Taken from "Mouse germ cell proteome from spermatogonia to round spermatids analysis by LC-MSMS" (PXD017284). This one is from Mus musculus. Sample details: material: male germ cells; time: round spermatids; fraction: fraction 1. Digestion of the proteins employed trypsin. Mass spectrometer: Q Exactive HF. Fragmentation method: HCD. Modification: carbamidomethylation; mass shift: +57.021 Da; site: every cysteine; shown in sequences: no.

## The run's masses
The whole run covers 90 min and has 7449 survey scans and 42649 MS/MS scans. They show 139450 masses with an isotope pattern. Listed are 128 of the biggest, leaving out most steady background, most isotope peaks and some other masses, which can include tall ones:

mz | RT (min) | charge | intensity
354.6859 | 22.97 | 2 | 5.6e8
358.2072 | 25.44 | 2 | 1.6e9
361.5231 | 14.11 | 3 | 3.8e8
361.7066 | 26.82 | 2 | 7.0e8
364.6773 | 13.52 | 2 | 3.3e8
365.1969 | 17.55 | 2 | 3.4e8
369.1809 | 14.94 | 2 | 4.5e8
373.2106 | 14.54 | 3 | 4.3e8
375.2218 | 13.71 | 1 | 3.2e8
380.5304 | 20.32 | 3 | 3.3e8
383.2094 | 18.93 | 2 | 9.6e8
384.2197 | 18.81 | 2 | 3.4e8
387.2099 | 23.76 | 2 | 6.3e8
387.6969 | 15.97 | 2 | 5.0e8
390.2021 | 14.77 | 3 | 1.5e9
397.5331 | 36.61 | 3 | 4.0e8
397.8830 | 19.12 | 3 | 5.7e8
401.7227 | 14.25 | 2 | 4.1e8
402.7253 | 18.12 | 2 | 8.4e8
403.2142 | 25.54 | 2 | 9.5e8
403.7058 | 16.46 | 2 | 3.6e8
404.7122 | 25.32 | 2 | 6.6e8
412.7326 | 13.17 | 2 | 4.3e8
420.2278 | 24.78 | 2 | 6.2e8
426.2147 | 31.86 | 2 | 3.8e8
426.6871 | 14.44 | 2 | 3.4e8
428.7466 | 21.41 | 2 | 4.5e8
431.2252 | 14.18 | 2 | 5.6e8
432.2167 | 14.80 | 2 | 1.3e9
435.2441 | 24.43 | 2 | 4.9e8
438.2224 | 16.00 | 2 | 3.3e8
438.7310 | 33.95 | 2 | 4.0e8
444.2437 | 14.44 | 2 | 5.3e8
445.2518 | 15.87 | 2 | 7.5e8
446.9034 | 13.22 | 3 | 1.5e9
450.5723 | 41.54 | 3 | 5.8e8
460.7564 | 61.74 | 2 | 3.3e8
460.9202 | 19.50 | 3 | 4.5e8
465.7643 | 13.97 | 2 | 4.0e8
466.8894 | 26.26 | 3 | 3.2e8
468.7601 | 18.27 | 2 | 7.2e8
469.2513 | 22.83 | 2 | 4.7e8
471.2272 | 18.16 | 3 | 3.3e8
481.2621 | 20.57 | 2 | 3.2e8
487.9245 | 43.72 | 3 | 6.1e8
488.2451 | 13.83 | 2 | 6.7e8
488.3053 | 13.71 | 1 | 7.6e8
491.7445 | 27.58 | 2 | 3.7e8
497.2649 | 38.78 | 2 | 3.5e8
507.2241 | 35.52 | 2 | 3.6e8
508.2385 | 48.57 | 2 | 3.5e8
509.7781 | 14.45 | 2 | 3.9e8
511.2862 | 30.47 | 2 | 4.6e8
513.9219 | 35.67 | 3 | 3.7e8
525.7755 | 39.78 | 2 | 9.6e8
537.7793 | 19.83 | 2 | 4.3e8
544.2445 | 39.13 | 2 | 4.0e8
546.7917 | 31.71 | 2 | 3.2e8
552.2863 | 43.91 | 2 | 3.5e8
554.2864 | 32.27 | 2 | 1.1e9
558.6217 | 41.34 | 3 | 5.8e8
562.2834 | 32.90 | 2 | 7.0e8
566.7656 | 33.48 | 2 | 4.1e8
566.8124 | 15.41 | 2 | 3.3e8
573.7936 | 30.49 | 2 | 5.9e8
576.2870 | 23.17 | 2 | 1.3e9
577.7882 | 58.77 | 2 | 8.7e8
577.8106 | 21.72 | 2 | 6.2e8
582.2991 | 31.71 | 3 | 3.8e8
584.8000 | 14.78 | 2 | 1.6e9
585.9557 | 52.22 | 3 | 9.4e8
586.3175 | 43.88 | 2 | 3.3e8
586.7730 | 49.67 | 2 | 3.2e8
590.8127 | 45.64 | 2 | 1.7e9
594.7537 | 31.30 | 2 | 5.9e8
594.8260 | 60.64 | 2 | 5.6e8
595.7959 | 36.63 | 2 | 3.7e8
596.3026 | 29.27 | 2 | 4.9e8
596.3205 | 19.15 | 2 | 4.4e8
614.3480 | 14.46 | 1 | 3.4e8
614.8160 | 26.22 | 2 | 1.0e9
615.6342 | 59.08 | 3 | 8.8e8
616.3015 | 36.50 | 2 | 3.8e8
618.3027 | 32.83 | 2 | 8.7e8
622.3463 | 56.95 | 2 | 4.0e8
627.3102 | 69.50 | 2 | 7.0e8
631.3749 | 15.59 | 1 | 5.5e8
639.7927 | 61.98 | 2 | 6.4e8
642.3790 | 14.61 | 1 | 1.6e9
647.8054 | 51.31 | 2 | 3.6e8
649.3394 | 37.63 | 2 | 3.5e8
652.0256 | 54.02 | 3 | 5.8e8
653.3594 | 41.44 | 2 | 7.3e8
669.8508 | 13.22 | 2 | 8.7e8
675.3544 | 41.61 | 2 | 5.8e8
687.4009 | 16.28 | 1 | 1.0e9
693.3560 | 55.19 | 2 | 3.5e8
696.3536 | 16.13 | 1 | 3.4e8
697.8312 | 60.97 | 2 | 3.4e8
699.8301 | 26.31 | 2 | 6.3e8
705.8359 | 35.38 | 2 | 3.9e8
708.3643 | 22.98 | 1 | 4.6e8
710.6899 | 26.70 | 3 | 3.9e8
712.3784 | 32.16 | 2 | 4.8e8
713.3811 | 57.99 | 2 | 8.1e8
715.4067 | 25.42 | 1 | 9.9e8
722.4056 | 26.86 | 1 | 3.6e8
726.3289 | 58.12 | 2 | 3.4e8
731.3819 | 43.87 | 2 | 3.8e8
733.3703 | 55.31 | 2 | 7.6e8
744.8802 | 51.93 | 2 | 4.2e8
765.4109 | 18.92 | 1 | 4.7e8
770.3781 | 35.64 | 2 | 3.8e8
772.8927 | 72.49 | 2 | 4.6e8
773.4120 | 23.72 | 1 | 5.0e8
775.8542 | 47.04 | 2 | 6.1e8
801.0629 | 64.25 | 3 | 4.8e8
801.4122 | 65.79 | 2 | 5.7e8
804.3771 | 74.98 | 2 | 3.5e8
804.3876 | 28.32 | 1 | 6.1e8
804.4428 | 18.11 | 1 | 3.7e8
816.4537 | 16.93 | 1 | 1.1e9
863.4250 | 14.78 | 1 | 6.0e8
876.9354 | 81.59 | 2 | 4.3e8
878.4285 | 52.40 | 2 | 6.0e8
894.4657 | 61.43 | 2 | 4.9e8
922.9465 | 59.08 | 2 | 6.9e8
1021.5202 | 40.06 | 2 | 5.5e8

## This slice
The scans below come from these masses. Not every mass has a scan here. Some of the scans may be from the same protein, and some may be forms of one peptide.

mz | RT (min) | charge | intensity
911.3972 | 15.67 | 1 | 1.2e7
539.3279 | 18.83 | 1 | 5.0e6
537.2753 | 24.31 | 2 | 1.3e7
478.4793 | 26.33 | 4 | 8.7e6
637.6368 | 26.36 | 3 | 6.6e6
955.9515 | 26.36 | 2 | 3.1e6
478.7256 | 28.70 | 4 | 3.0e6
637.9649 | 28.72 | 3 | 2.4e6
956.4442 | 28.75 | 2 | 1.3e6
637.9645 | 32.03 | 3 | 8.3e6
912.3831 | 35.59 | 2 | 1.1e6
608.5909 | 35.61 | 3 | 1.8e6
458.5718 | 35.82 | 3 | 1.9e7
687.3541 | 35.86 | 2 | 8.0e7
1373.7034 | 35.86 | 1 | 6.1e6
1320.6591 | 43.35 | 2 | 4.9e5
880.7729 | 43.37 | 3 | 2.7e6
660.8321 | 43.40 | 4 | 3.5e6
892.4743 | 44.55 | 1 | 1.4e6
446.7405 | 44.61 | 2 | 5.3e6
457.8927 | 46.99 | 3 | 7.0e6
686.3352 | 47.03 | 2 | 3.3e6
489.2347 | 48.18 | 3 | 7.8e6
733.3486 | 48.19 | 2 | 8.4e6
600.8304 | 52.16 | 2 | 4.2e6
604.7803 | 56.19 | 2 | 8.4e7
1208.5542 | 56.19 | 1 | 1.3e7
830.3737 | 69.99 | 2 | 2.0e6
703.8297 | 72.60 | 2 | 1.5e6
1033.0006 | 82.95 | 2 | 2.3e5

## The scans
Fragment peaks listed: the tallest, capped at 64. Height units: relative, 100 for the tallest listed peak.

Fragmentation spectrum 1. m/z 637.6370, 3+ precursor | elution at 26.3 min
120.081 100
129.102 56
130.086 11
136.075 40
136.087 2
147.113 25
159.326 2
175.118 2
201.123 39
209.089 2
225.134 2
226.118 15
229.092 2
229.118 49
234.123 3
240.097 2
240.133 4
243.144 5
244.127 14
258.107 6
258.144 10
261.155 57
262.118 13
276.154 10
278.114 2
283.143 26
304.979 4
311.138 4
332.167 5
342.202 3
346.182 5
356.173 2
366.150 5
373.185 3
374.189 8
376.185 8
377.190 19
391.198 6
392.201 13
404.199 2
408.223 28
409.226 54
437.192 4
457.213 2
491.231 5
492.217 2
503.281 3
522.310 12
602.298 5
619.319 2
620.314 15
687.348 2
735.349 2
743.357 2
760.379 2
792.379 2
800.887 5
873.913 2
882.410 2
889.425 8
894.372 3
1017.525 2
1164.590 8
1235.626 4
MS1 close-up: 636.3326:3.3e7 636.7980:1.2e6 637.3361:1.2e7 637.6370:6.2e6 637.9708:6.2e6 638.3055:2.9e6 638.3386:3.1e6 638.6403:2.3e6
Assignment: FYNNHAFKEQEQVEK
Confidence: high, 99%
From: Sperm surface protein Sp17 (Spa17, Q62252)
Assignments:
120.081	imm F
129.102	y1-H2O
130.086	y1-NH3
136.075	imm Y
147.113	y1
243.144	y4-H2O 2+
258.144	y2-H2O
276.154	y2
283.143	a2
311.138	b2
356.173	internal HAF
366.150	internal NNH
503.281	y4
735.349	y12-NH3 2+
743.357	y6-NH3
760.379	y6
792.379	y13-NH3 2+
800.887	y13 2+
882.410	y14 2+
889.425	y7
894.372	b7
1017.525	y8
1164.590	y9
1235.626	y10

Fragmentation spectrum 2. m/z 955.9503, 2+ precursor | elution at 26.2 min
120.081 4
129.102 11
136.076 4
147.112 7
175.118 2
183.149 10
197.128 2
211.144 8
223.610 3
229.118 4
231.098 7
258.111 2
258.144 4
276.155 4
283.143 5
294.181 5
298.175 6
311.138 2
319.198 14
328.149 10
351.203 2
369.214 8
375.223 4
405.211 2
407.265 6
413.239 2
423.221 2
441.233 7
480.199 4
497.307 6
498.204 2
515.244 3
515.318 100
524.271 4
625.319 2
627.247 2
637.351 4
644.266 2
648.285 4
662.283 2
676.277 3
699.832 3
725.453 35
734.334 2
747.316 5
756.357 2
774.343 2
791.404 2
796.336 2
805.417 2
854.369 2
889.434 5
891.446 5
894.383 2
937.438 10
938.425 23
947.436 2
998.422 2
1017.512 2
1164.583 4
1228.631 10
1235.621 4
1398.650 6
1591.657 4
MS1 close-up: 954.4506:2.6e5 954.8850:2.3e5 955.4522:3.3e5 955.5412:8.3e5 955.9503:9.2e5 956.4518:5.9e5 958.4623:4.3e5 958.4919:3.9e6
Same neutral mass as scan 1, in a different charge state and at about the same time. Shared peaks include that scan's b2, b7, y1, y2, y8, y9 and y10.
Assignment: FYNNHAFKEQEQVEK
Confidence: fairly high, 90%
From: Sperm surface protein Sp17 (Spa17, Q62252)
Assignments:
120.081	imm F
129.102	y1-H2O
136.076	imm Y
147.112	y1
258.144	y2-H2O
276.155	y2
283.143	a2
311.138	b2
375.223	y3
648.285	a5
676.277	b5
747.316	b6
894.383	b7
947.436	precursor-NH3 2+
1017.512	y8
1164.583	y9
1235.621	y10

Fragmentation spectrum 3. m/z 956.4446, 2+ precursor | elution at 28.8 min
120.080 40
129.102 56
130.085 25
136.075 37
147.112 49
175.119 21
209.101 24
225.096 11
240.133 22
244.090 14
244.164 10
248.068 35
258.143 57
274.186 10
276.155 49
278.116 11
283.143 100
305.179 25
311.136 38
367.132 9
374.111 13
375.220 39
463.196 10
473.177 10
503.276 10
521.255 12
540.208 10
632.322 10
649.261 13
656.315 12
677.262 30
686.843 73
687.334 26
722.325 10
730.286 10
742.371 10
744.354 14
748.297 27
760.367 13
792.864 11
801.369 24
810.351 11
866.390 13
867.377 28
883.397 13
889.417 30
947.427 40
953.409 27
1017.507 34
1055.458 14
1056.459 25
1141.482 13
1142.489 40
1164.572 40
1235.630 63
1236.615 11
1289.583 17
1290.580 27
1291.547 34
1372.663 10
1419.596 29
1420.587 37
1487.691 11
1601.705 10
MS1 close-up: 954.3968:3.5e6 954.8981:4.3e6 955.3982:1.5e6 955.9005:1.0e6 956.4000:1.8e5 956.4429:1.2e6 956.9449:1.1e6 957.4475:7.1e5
Relative to scan 1, this peptide measures about 0.99 Da heavier. The peaks in common include scan 1's y1, y2, y4, y6, y7, y8, y9 and y10. Moved by the same mass, divided by the ion's charge: that scan's y13 2+ to 801.369.
Assignment: FYNN[Deamidated]HAFKEQEQVEK
Confidence: fairly high, 95%
From: Sperm surface protein Sp17 (Spa17, Q62252)
Assignments:
120.080	imm F
129.102	y1-H2O
130.085	y1-NH3
136.075	imm Y
147.112	y1
209.101	internal HA
258.143	y2-H2O
276.155	y2
283.143	a2
311.136	b2
367.132	internal NN[Deamidated]H
375.220	y3
503.276	y4
540.208	b4
632.322	y5
677.262	b5
686.843	y11 2+
730.286	b6-H2O
742.371	y6-H2O
744.354	y12 2+
748.297	b6
760.367	y6
792.864	y13-NH3 2+
801.369	y13 2+
810.351	b13-NH3 2+
883.397	b14 2+
889.417	y7
947.427	precursor-H2O 2+
1017.507	y8
1164.572	y9
1235.630	y10
1372.663	y11
1487.691	y12

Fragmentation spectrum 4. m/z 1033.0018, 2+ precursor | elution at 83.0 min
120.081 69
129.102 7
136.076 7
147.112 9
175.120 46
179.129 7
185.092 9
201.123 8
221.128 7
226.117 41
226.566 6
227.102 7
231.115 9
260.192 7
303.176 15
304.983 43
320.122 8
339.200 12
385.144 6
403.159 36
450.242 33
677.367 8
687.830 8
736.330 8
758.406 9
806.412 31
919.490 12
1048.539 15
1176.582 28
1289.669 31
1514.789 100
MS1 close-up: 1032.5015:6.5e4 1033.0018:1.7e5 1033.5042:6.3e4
Assignment: DGFTEPQLQELEQVFQR at M+1
Confidence: high, 99%
From: Reproductive homeobox 7A (Rhox7a, A2A4F1)
Assignments:
120.081	imm F
175.120	y1
226.117	internal PQ
227.102	internal EP
303.176	y2
320.122	b3
339.200	internal PQL
403.159	b4-H2O
450.242	y3
677.367	y5
806.412	y6
919.490	y7
1048.539	y8
1176.582	y9
1289.669	y10
1514.789	y12

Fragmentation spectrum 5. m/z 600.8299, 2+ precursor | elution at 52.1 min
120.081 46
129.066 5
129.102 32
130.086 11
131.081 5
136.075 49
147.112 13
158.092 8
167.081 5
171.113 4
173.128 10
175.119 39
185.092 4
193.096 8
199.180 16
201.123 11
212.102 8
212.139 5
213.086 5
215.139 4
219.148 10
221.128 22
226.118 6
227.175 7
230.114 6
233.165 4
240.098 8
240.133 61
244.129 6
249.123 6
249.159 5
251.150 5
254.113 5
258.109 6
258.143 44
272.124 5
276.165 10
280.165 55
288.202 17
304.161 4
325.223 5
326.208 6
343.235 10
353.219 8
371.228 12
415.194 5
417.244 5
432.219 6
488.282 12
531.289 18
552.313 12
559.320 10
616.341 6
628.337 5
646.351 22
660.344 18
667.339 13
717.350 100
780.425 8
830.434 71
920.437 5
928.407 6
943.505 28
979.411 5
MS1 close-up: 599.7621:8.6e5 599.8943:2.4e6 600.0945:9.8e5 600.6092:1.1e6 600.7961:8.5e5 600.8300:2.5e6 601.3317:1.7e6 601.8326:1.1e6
Assignment: GSLLLGEVQER
Confidence: high, 99%
From: RIMS-binding protein 3 (Rimbp3, Q3V0F0)
Assignments:
158.092	y1-NH3
171.113	internal LG
173.128	internal SL-CO
175.119	y1
199.180	internal LL-CO
201.123	internal SL
227.175	internal LL
230.114	internal QE-CO
240.098	internal QE-H2O
240.133	b3-H2O
258.109	internal QE
258.143	b3
304.161	y2
343.235	a4
353.219	b4-H2O
371.228	b4
415.194	y3-NH3
432.219	y3
531.289	y4
717.350	y6
830.434	y7

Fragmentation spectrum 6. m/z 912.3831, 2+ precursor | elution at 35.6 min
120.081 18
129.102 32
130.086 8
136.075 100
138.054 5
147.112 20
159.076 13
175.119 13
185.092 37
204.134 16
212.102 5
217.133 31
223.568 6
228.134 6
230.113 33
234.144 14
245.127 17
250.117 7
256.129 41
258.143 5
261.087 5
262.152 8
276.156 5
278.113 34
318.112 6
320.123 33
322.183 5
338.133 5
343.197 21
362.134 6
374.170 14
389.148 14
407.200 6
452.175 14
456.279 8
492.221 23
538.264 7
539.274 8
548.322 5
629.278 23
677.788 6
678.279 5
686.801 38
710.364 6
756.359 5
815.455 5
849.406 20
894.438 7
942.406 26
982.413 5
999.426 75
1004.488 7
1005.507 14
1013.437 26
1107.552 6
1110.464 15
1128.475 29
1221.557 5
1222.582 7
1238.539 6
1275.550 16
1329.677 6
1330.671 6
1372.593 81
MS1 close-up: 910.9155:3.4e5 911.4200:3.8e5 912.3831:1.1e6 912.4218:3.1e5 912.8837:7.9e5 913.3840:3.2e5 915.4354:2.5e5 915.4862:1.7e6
Assignment: SSYNPFEGPSEHCQGK
Confidence: high, 99%
From: RIMS-binding protein 3 (Rimbp3, Q3V0F0)
Assignments:
120.081	imm F
129.102	y1-H2O
130.086	y1-NH3
136.075	imm Y
147.112	y1
185.092	internal PS
204.134	y2
212.102	internal NP
217.133	internal PF-CO
245.127	internal PF
250.117	internal YN-CO
278.113	internal YN
320.123	b3-H2O
338.133	b3
374.170	internal PFE
452.175	b4
492.221	y4
629.278	y5
677.788	y12-H2O 2+
678.279	b6-H2O
686.801	y12 2+
942.406	y8
982.413	y9-NH3
999.426	y9
1110.464	y10-H2O
1128.475	y10
1275.550	y11
1372.593	y12

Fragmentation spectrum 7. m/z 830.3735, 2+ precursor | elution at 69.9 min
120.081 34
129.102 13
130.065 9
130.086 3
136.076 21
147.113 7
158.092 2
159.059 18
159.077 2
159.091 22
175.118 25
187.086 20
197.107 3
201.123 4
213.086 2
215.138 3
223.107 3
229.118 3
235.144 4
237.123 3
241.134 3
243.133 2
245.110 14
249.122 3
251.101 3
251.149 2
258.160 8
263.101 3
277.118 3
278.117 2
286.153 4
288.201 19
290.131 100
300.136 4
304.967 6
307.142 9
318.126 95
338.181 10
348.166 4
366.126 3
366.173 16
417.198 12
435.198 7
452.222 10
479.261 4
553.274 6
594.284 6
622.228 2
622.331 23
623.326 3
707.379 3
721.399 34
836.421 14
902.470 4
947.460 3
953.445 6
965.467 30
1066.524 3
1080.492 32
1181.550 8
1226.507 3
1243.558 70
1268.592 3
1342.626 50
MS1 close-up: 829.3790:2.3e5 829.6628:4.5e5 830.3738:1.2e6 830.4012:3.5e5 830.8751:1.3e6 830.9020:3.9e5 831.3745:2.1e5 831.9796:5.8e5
Assignment: MWVYDEDVGINYR
Confidence: high, 99%
From: DNA topoisomerase 2-alpha (Top2a, Q01320)
Assignments:
136.076	imm Y
158.092	y1-NH3
159.091	imm W
175.118	y1
258.160	internal WV-CO
286.153	internal WV
290.131	a2
318.126	b2
338.181	y2
417.198	b3
435.198	y3-NH3
452.222	y3
622.331	y5
721.399	y6
836.421	y7
947.460	y8-H2O
965.467	y8
1080.492	y9
1243.558	y10
1342.626	y11

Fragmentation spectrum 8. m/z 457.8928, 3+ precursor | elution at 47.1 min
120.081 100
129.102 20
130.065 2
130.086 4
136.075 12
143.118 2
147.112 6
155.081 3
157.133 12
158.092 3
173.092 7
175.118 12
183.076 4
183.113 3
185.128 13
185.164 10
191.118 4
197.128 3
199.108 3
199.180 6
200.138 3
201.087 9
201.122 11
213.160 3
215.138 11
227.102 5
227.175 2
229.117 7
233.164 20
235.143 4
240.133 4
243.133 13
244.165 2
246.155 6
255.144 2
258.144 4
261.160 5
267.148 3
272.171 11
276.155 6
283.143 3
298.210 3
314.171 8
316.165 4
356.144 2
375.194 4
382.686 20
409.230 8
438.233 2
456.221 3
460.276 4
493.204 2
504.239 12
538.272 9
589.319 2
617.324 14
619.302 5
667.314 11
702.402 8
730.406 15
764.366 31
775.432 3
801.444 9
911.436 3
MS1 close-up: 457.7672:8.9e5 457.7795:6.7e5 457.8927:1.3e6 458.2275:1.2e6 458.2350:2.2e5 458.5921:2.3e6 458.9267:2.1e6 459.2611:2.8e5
Assignment: FLEAFPEEHPR
Confidence: high, 99%
From: RIMS-binding protein 3 (Rimbp3, Q3V0F0)
Assignments:
120.081	imm F
158.092	y1-NH3
173.092	internal EA-CO
175.118	y1
183.076	internal EA-H2O
199.108	internal PE-CO
201.087	internal EA
215.138	internal LE-CO
227.102	internal PE
233.164	a2
243.133	internal LE
255.144	y2-NH3
261.160	b2
272.171	y2
314.171	internal LEA
316.165	internal AFP
356.144	internal PEE
382.686	y6 2+
409.230	y3
456.221	y7 2+
493.204	internal PEEH
538.272	y4
667.314	y5
764.366	y6
911.436	y7
Probably mixed in: LALLEEAR/2 at m/z 457.77, with b2 185.128, y2 246.155, b3 298.210, y4 504.239, y5 617.324, y6 730.406, y7 801.444

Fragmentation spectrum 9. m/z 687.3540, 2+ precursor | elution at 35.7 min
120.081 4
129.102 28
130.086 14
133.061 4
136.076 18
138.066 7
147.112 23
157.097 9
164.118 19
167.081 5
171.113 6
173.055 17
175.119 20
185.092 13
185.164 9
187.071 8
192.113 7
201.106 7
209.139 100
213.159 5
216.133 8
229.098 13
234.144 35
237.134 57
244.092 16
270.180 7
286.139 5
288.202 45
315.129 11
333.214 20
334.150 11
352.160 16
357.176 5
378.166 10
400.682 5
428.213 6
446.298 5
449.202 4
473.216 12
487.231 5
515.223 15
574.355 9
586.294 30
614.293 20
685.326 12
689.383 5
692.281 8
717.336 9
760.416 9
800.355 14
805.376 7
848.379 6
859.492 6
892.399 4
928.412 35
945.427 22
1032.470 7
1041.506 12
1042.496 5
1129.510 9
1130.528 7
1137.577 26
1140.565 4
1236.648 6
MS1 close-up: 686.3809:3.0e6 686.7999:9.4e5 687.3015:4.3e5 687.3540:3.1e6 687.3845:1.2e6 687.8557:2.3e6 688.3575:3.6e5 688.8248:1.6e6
Assignment: HVDYVADQIVSK
Confidence: high, 99%
From: DNA topoisomerase 2-alpha (Top2a, Q01320)
Assignments:
129.102	y1-H2O
130.086	y1-NH3
136.076	imm Y
147.112	y1
171.113	internal VA
185.164	internal IV-CO
187.071	internal AD
209.139	a2
213.159	internal IV
216.133	y2-H2O
234.144	y2
237.134	b2
286.139	internal VAD
315.129	internal ADQ
333.214	y3
334.150	b3-H2O
352.160	b3
357.176	internal DQI
378.166	internal VDY
400.682	b7 2+
428.213	internal ADQI
446.298	y4
449.202	internal DYVA
487.231	a4
515.223	b4
574.355	y5
614.293	b5
685.326	b6
689.383	y6
760.416	y7
800.355	b7
859.492	y8
928.412	b8
1041.506	b9
1137.577	y10
1140.565	b10
1236.648	y11
Probably mixed in: DGAPSPMMPNEAR/2 at m/z 686.80, with b2 173.055, y1 175.119, b3 244.092, y5 586.294, y6 717.336, y7 848.379, y8 945.427, y10 1129.510

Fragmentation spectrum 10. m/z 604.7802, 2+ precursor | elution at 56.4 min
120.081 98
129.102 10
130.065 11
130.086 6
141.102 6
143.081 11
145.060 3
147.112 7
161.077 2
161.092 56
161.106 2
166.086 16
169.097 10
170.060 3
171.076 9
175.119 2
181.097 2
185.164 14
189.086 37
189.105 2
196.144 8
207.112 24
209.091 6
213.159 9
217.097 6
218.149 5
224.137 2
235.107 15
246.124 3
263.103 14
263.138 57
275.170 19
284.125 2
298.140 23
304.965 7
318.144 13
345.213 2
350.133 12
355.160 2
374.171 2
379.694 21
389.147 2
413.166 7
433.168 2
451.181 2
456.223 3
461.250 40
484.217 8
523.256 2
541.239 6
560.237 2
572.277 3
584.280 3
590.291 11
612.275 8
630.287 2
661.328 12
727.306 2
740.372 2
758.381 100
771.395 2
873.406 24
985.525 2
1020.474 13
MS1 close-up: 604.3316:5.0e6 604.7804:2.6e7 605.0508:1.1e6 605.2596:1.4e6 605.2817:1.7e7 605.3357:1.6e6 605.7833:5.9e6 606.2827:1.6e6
Assignment: TSFDPAEWGAK
Confidence: high, 99%
From: Sperm surface protein Sp17 (Spa17, Q62252)
Assignments:
120.081	imm F
129.102	y1-H2O
130.086	y1-NH3
141.102	internal PA-CO
147.112	y1
161.092	a2
169.097	internal PA
171.076	b2-H2O
189.086	b2
207.112	internal SF-CO
217.097	internal SF-H2O
218.149	y2
235.107	internal SF
263.103	internal FD
275.170	y3
284.125	internal DPA
298.140	internal PAE
318.144	b3-H2O
350.133	internal SFD
379.694	y7 2+
413.166	internal DPAE
433.168	b4-H2O
451.181	b4
461.250	y4
484.217	internal PAEW
541.239	internal PAEWG
572.277	y5-H2O
590.291	y5
612.275	internal PAEWGA
661.328	y6
740.372	y7-H2O
758.381	y7
873.406	y8
1020.474	y9

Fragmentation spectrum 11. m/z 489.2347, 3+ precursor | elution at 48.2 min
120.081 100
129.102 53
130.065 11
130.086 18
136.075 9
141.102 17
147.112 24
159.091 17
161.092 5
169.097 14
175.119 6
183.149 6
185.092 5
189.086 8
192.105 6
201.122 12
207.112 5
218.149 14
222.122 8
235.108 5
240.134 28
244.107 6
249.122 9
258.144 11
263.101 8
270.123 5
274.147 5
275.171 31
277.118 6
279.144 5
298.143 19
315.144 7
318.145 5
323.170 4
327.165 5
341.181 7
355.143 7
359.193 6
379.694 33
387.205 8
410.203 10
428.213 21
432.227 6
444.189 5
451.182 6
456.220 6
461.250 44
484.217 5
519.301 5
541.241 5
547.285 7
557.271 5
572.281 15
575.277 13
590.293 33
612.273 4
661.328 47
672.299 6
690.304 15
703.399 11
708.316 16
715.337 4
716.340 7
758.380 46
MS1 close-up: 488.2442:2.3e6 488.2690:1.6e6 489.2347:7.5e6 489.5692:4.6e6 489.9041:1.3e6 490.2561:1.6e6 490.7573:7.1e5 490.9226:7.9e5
Compared with scan 10, the neutral mass is about 257.14 Da heavier. Shared peaks include that scan's y1, y2, y3, y4, y5, y6, y7 and y7 2+. Moved by the same mass: scan 10's b4 to 708.316 (b6 here).
Assignment: EKTSFDPAEWGAK
Confidence: high, 99%
From: Sperm surface protein Sp17 (Spa17, Q62252)
Assignments:
120.081	imm F
129.102	y1-H2O
130.086	y1-NH3
141.102	internal PA-CO
147.112	y1
159.091	imm W
161.092	internal TS-CO
169.097	internal PA
189.086	internal TS
201.122	y2-NH3
207.112	internal SF-CO
218.149	y2
235.108	internal SF
240.134	b2-H2O
244.107	internal WG
258.144	b2
263.101	internal FD
275.171	y3
315.144	internal WGA
341.181	b3-H2O
359.193	b3
379.694	y7 2+
428.213	b4-H2O
444.189	internal AEWG
451.182	internal TSFD
461.250	y4
484.217	internal PAEW
541.241	internal PAEWG
572.281	y5-H2O
575.277	b5-H2O
590.293	y5
612.273	internal PAEWGA
661.328	y6
690.304	b6-H2O
708.316	b6
758.380	y7

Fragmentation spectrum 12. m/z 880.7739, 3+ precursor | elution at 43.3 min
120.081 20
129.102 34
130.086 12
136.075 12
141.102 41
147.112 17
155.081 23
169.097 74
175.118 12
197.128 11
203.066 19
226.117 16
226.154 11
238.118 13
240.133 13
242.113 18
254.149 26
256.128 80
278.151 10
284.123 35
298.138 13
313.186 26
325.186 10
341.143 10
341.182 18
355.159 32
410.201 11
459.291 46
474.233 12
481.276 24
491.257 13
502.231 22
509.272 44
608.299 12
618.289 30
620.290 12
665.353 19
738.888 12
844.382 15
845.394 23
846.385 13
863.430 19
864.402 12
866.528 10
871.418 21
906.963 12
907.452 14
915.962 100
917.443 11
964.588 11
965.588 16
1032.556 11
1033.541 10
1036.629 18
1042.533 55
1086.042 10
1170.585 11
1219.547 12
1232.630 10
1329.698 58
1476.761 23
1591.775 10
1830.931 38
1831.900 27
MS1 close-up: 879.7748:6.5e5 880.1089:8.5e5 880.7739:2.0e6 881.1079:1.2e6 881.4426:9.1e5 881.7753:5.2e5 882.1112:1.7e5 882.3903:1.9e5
Assignment: DSVPASPGVPAADFPAETEQSKPSKK
Confidence: fairly high, 90%
From: DNA topoisomerase 2-alpha (Top2a, Q01320)
Assignments:
120.081	imm F
129.102	y1-H2O
130.086	y1-NH3
147.112	y1
203.066	b2
238.118	internal PAS-H2O
240.133	internal PAA
242.113	internal SPG
254.149	internal PGV
256.128	internal PAS
284.123	b3-H2O
298.138	internal PAE
313.186	internal SKP
325.186	internal GVPA
341.182	internal SPGV
355.159	internal PAAD
410.201	internal PASPG
459.291	y4
502.231	internal PAADF
509.272	internal PASPGV
665.353	y12 2+
738.888	y13 2+
906.963	y17-H2O 2+
907.452	b10
915.962	y17 2+
1032.556	y9
1033.541	y20-H2O 2+
1042.533	y20 2+
1086.042	y21 2+
1232.630	y11
1329.698	y12
1476.761	y13
1591.775	y14
1830.931	y17

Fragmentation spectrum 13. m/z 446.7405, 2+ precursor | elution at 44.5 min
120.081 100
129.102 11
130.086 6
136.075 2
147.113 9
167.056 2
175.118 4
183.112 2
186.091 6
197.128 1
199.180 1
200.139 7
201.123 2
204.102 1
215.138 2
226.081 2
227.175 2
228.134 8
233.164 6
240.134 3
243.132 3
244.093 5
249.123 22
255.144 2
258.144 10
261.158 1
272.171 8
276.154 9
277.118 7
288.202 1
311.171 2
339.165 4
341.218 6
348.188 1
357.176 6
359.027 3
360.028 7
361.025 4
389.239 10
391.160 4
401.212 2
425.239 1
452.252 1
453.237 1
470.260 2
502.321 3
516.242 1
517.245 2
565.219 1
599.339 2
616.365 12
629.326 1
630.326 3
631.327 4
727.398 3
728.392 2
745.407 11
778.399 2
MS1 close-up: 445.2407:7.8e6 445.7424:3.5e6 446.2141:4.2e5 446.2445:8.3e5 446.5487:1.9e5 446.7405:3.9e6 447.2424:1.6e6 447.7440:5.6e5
Assignment: FENLLEK
Confidence: high, 99%
From: Sperm surface protein Sp17 (Spa17, Q62252)
Assignments:
120.081	imm F
129.102	y1-H2O
130.086	y1-NH3
147.113	y1
199.180	internal LL-CO
200.139	internal NL-CO
215.138	internal LE-CO
226.081	internal EN-H2O
227.175	internal LL
228.134	internal NL
243.132	internal LE
244.093	internal EN
249.123	a2
258.144	y2-H2O
276.154	y2
277.118	b2
339.165	internal ENL-H2O
341.218	internal NLL
357.176	internal ENL
389.239	y3
391.160	b3
470.260	internal ENLL
502.321	y4
599.339	y5-NH3
616.365	y5
727.398	y6-H2O
745.407	y6

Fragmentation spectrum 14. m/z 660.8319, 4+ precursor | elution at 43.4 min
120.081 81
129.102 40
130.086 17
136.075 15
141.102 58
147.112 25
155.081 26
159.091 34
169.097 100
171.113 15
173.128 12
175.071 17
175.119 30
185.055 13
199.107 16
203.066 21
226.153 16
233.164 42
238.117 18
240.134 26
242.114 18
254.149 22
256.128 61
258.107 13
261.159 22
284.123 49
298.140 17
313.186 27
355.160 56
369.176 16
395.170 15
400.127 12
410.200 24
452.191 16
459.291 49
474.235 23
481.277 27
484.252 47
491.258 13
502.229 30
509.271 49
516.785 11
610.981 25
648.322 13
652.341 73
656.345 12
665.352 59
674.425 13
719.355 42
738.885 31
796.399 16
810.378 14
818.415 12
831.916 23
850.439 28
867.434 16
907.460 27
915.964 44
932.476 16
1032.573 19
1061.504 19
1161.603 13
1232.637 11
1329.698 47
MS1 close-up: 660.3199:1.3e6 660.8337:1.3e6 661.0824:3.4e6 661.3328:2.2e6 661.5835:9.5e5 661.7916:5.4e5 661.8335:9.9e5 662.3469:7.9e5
The same neutral mass as scan 12, at another charge and at about the same time. Recurring here: scan 12's y1, y4, y9, y11, y12, y12 2+, y13 2+ and y17 2+.
Assignment: DSVPASPGVPAADFPAETEQSKPSKK
Confidence: high, 99%
From: DNA topoisomerase 2-alpha (Top2a, Q01320)
Assignments:
120.081	imm F
129.102	y1-H2O
130.086	y1-NH3
147.112	y1
175.071	a2
185.055	b2-H2O
203.066	b2
238.117	internal PAS-H2O
240.134	internal PAA
242.114	internal SPG
254.149	internal PGV
256.128	internal PAS
258.107	internal AAD
284.123	b3-H2O
298.140	internal PAE
313.186	internal SKP
355.160	internal PAAD
410.200	internal PASPG
459.291	y4
502.229	internal PAADF
509.271	internal PASPGV
516.785	y9 2+
610.981	y17 3+
656.345	y12-H2O 2+
665.352	y12 2+
738.885	y13 2+
796.399	y14 2+
831.916	y15 2+
867.434	y16 2+
915.964	y17 2+
1032.573	y9
1161.603	y10
1232.637	y11
1329.698	y12

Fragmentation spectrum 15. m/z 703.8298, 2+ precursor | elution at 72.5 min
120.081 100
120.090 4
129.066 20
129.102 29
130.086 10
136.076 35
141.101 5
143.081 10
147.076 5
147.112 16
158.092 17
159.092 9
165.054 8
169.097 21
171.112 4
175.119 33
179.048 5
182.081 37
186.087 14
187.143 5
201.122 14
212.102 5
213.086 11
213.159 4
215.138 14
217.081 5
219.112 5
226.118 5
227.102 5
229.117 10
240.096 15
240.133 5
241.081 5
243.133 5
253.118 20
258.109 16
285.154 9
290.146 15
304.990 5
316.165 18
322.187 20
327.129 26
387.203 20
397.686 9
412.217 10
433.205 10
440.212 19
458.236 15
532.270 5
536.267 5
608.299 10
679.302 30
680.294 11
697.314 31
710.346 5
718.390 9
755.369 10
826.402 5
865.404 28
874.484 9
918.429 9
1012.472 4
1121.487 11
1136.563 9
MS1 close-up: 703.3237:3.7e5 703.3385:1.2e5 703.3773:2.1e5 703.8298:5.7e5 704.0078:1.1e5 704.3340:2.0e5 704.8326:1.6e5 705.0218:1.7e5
Assignment: EQPDNIPAFAAAY
Confidence: high, 99%
From: Sperm surface protein Sp17 (Spa17, Q62252)
Assignments:
120.081	imm F
136.076	imm Y
182.081	y1
240.096	b2-H2O
241.081	b2-NH3
253.118	y2
258.109	b2
316.165	internal PAF
327.129	internal PDN
387.203	internal PAFA
440.212	internal PDNI
458.236	internal PAFAA
608.299	internal PDNIPA
679.302	b6-H2O
680.294	b6-NH3
697.314	b6
710.346	y7
865.404	b8
1012.472	b9

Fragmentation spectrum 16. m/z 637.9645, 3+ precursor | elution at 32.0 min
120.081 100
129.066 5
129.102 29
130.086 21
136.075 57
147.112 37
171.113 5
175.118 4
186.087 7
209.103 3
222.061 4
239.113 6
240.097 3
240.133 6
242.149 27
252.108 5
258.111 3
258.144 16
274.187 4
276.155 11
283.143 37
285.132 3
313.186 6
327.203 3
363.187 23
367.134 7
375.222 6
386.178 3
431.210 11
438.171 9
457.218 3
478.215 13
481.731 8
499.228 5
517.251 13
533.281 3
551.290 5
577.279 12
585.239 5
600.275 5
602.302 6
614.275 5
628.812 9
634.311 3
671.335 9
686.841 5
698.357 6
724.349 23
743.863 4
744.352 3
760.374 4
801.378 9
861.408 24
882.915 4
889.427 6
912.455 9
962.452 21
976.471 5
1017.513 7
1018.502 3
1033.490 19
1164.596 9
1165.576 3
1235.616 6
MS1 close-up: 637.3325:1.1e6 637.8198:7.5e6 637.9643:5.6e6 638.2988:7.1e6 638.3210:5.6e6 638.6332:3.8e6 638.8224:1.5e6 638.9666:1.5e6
The same neutral mass as scan 3, at another charge, but 3 min later. A modification may sit on another residue here, which would move the fragments between the two sites. Shared peaks include scan 3's y3, y6, y7, y8, y9, y10, y11 2+ and y13 2+.
Assignment: FYN[Deamidated]NHAFKEQEQVEK
Confidence: medium, 70%
Alternatives: FYNN[Deamidated]HAFKEQEQVEK (very low, 25%)
The site of the modification is ambiguous.
From: Sperm surface protein Sp17 (Spa17, Q62252)
Assignments, taking the likeliest candidate:
120.081	imm F
129.102	y1-H2O
130.086	y1-NH3
136.075	imm Y
147.112	y1
209.103	internal HA
252.108	internal NH
258.144	y2-H2O
276.155	y2
283.143	a2
367.134	internal N[Deamidated]NH
375.222	y3
438.171	internal N[Deamidated]NHA
686.841	y11 2+
743.863	y12 2+
760.374	y6
801.378	y13 2+
882.915	y14 2+
889.427	y7
1017.513	y8
1164.596	y9
1235.616	y10

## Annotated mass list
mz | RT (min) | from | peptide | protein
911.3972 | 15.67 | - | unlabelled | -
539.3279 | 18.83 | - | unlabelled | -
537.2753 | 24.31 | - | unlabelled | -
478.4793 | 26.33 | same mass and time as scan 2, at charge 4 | FYNNHAFKEQEQVEK | Spa17
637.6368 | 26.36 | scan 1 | FYNNHAFKEQEQVEK | Spa17
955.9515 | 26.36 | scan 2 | FYNNHAFKEQEQVEK | Spa17
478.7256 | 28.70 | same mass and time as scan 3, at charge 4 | FYNN[Deamidated]HAFKEQEQVEK | Spa17
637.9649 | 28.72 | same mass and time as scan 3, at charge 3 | FYNN[Deamidated]HAFKEQEQVEK | Spa17
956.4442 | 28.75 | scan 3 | FYNN[Deamidated]HAFKEQEQVEK | Spa17
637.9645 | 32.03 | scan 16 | FYN[Deamidated]NHAFKEQEQVEK (site uncertain) | Spa17
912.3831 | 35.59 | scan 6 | SSYNPFEGPSEHCQGK | Rimbp3
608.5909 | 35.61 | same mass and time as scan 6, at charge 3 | SSYNPFEGPSEHCQGK | Rimbp3
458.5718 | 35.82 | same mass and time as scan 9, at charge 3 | HVDYVADQIVSK | Top2a
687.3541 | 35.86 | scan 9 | HVDYVADQIVSK | Top2a
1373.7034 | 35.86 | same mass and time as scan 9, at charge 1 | HVDYVADQIVSK | Top2a
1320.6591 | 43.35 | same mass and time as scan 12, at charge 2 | DSVPASPGVPAADFPAETEQSKPSKK | Top2a
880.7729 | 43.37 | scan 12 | DSVPASPGVPAADFPAETEQSKPSKK | Top2a
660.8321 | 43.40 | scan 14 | DSVPASPGVPAADFPAETEQSKPSKK | Top2a
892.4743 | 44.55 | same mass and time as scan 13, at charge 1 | FENLLEK | Spa17
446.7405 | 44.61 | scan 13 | FENLLEK | Spa17
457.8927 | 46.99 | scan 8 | FLEAFPEEHPR | Rimbp3
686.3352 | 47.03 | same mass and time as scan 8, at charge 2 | FLEAFPEEHPR | Rimbp3
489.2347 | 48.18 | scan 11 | EKTSFDPAEWGAK | Spa17
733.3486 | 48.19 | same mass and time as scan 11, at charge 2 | EKTSFDPAEWGAK | Spa17
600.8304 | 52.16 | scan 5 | GSLLLGEVQER | Rimbp3
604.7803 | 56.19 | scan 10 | TSFDPAEWGAK | Spa17
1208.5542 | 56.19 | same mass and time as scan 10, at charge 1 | TSFDPAEWGAK | Spa17
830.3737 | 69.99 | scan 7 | MWVYDEDVGINYR | Top2a
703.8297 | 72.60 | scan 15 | EQPDNIPAFAAAY | Spa17
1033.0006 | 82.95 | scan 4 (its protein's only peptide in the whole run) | DGFTEPQLQELEQVFQR at M+1 | Rhox7a (rests on one peptide)

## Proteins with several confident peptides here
- Scans 1, 2, 3, 10, 11, 13, 15 and 16: 5 peptides of Sperm surface protein Sp17 (Spa17, Q62252). These scans cover residues 30-49, 51-63 and 68-82 of its 149 residues.
- Scans 5, 6 and 8: 3 peptides of RIMS-binding protein 3 (Rimbp3, Q3V0F0). These scans cover residues 831-846, 919-929 and 1223-1233 of its 1606 residues.
- Scans 7, 9, 12 and 14: 3 peptides of DNA topoisomerase 2-alpha (Top2a, Q01320). These scans cover residues 60-72, 324-335 and 1383-1408 of its 1528 residues.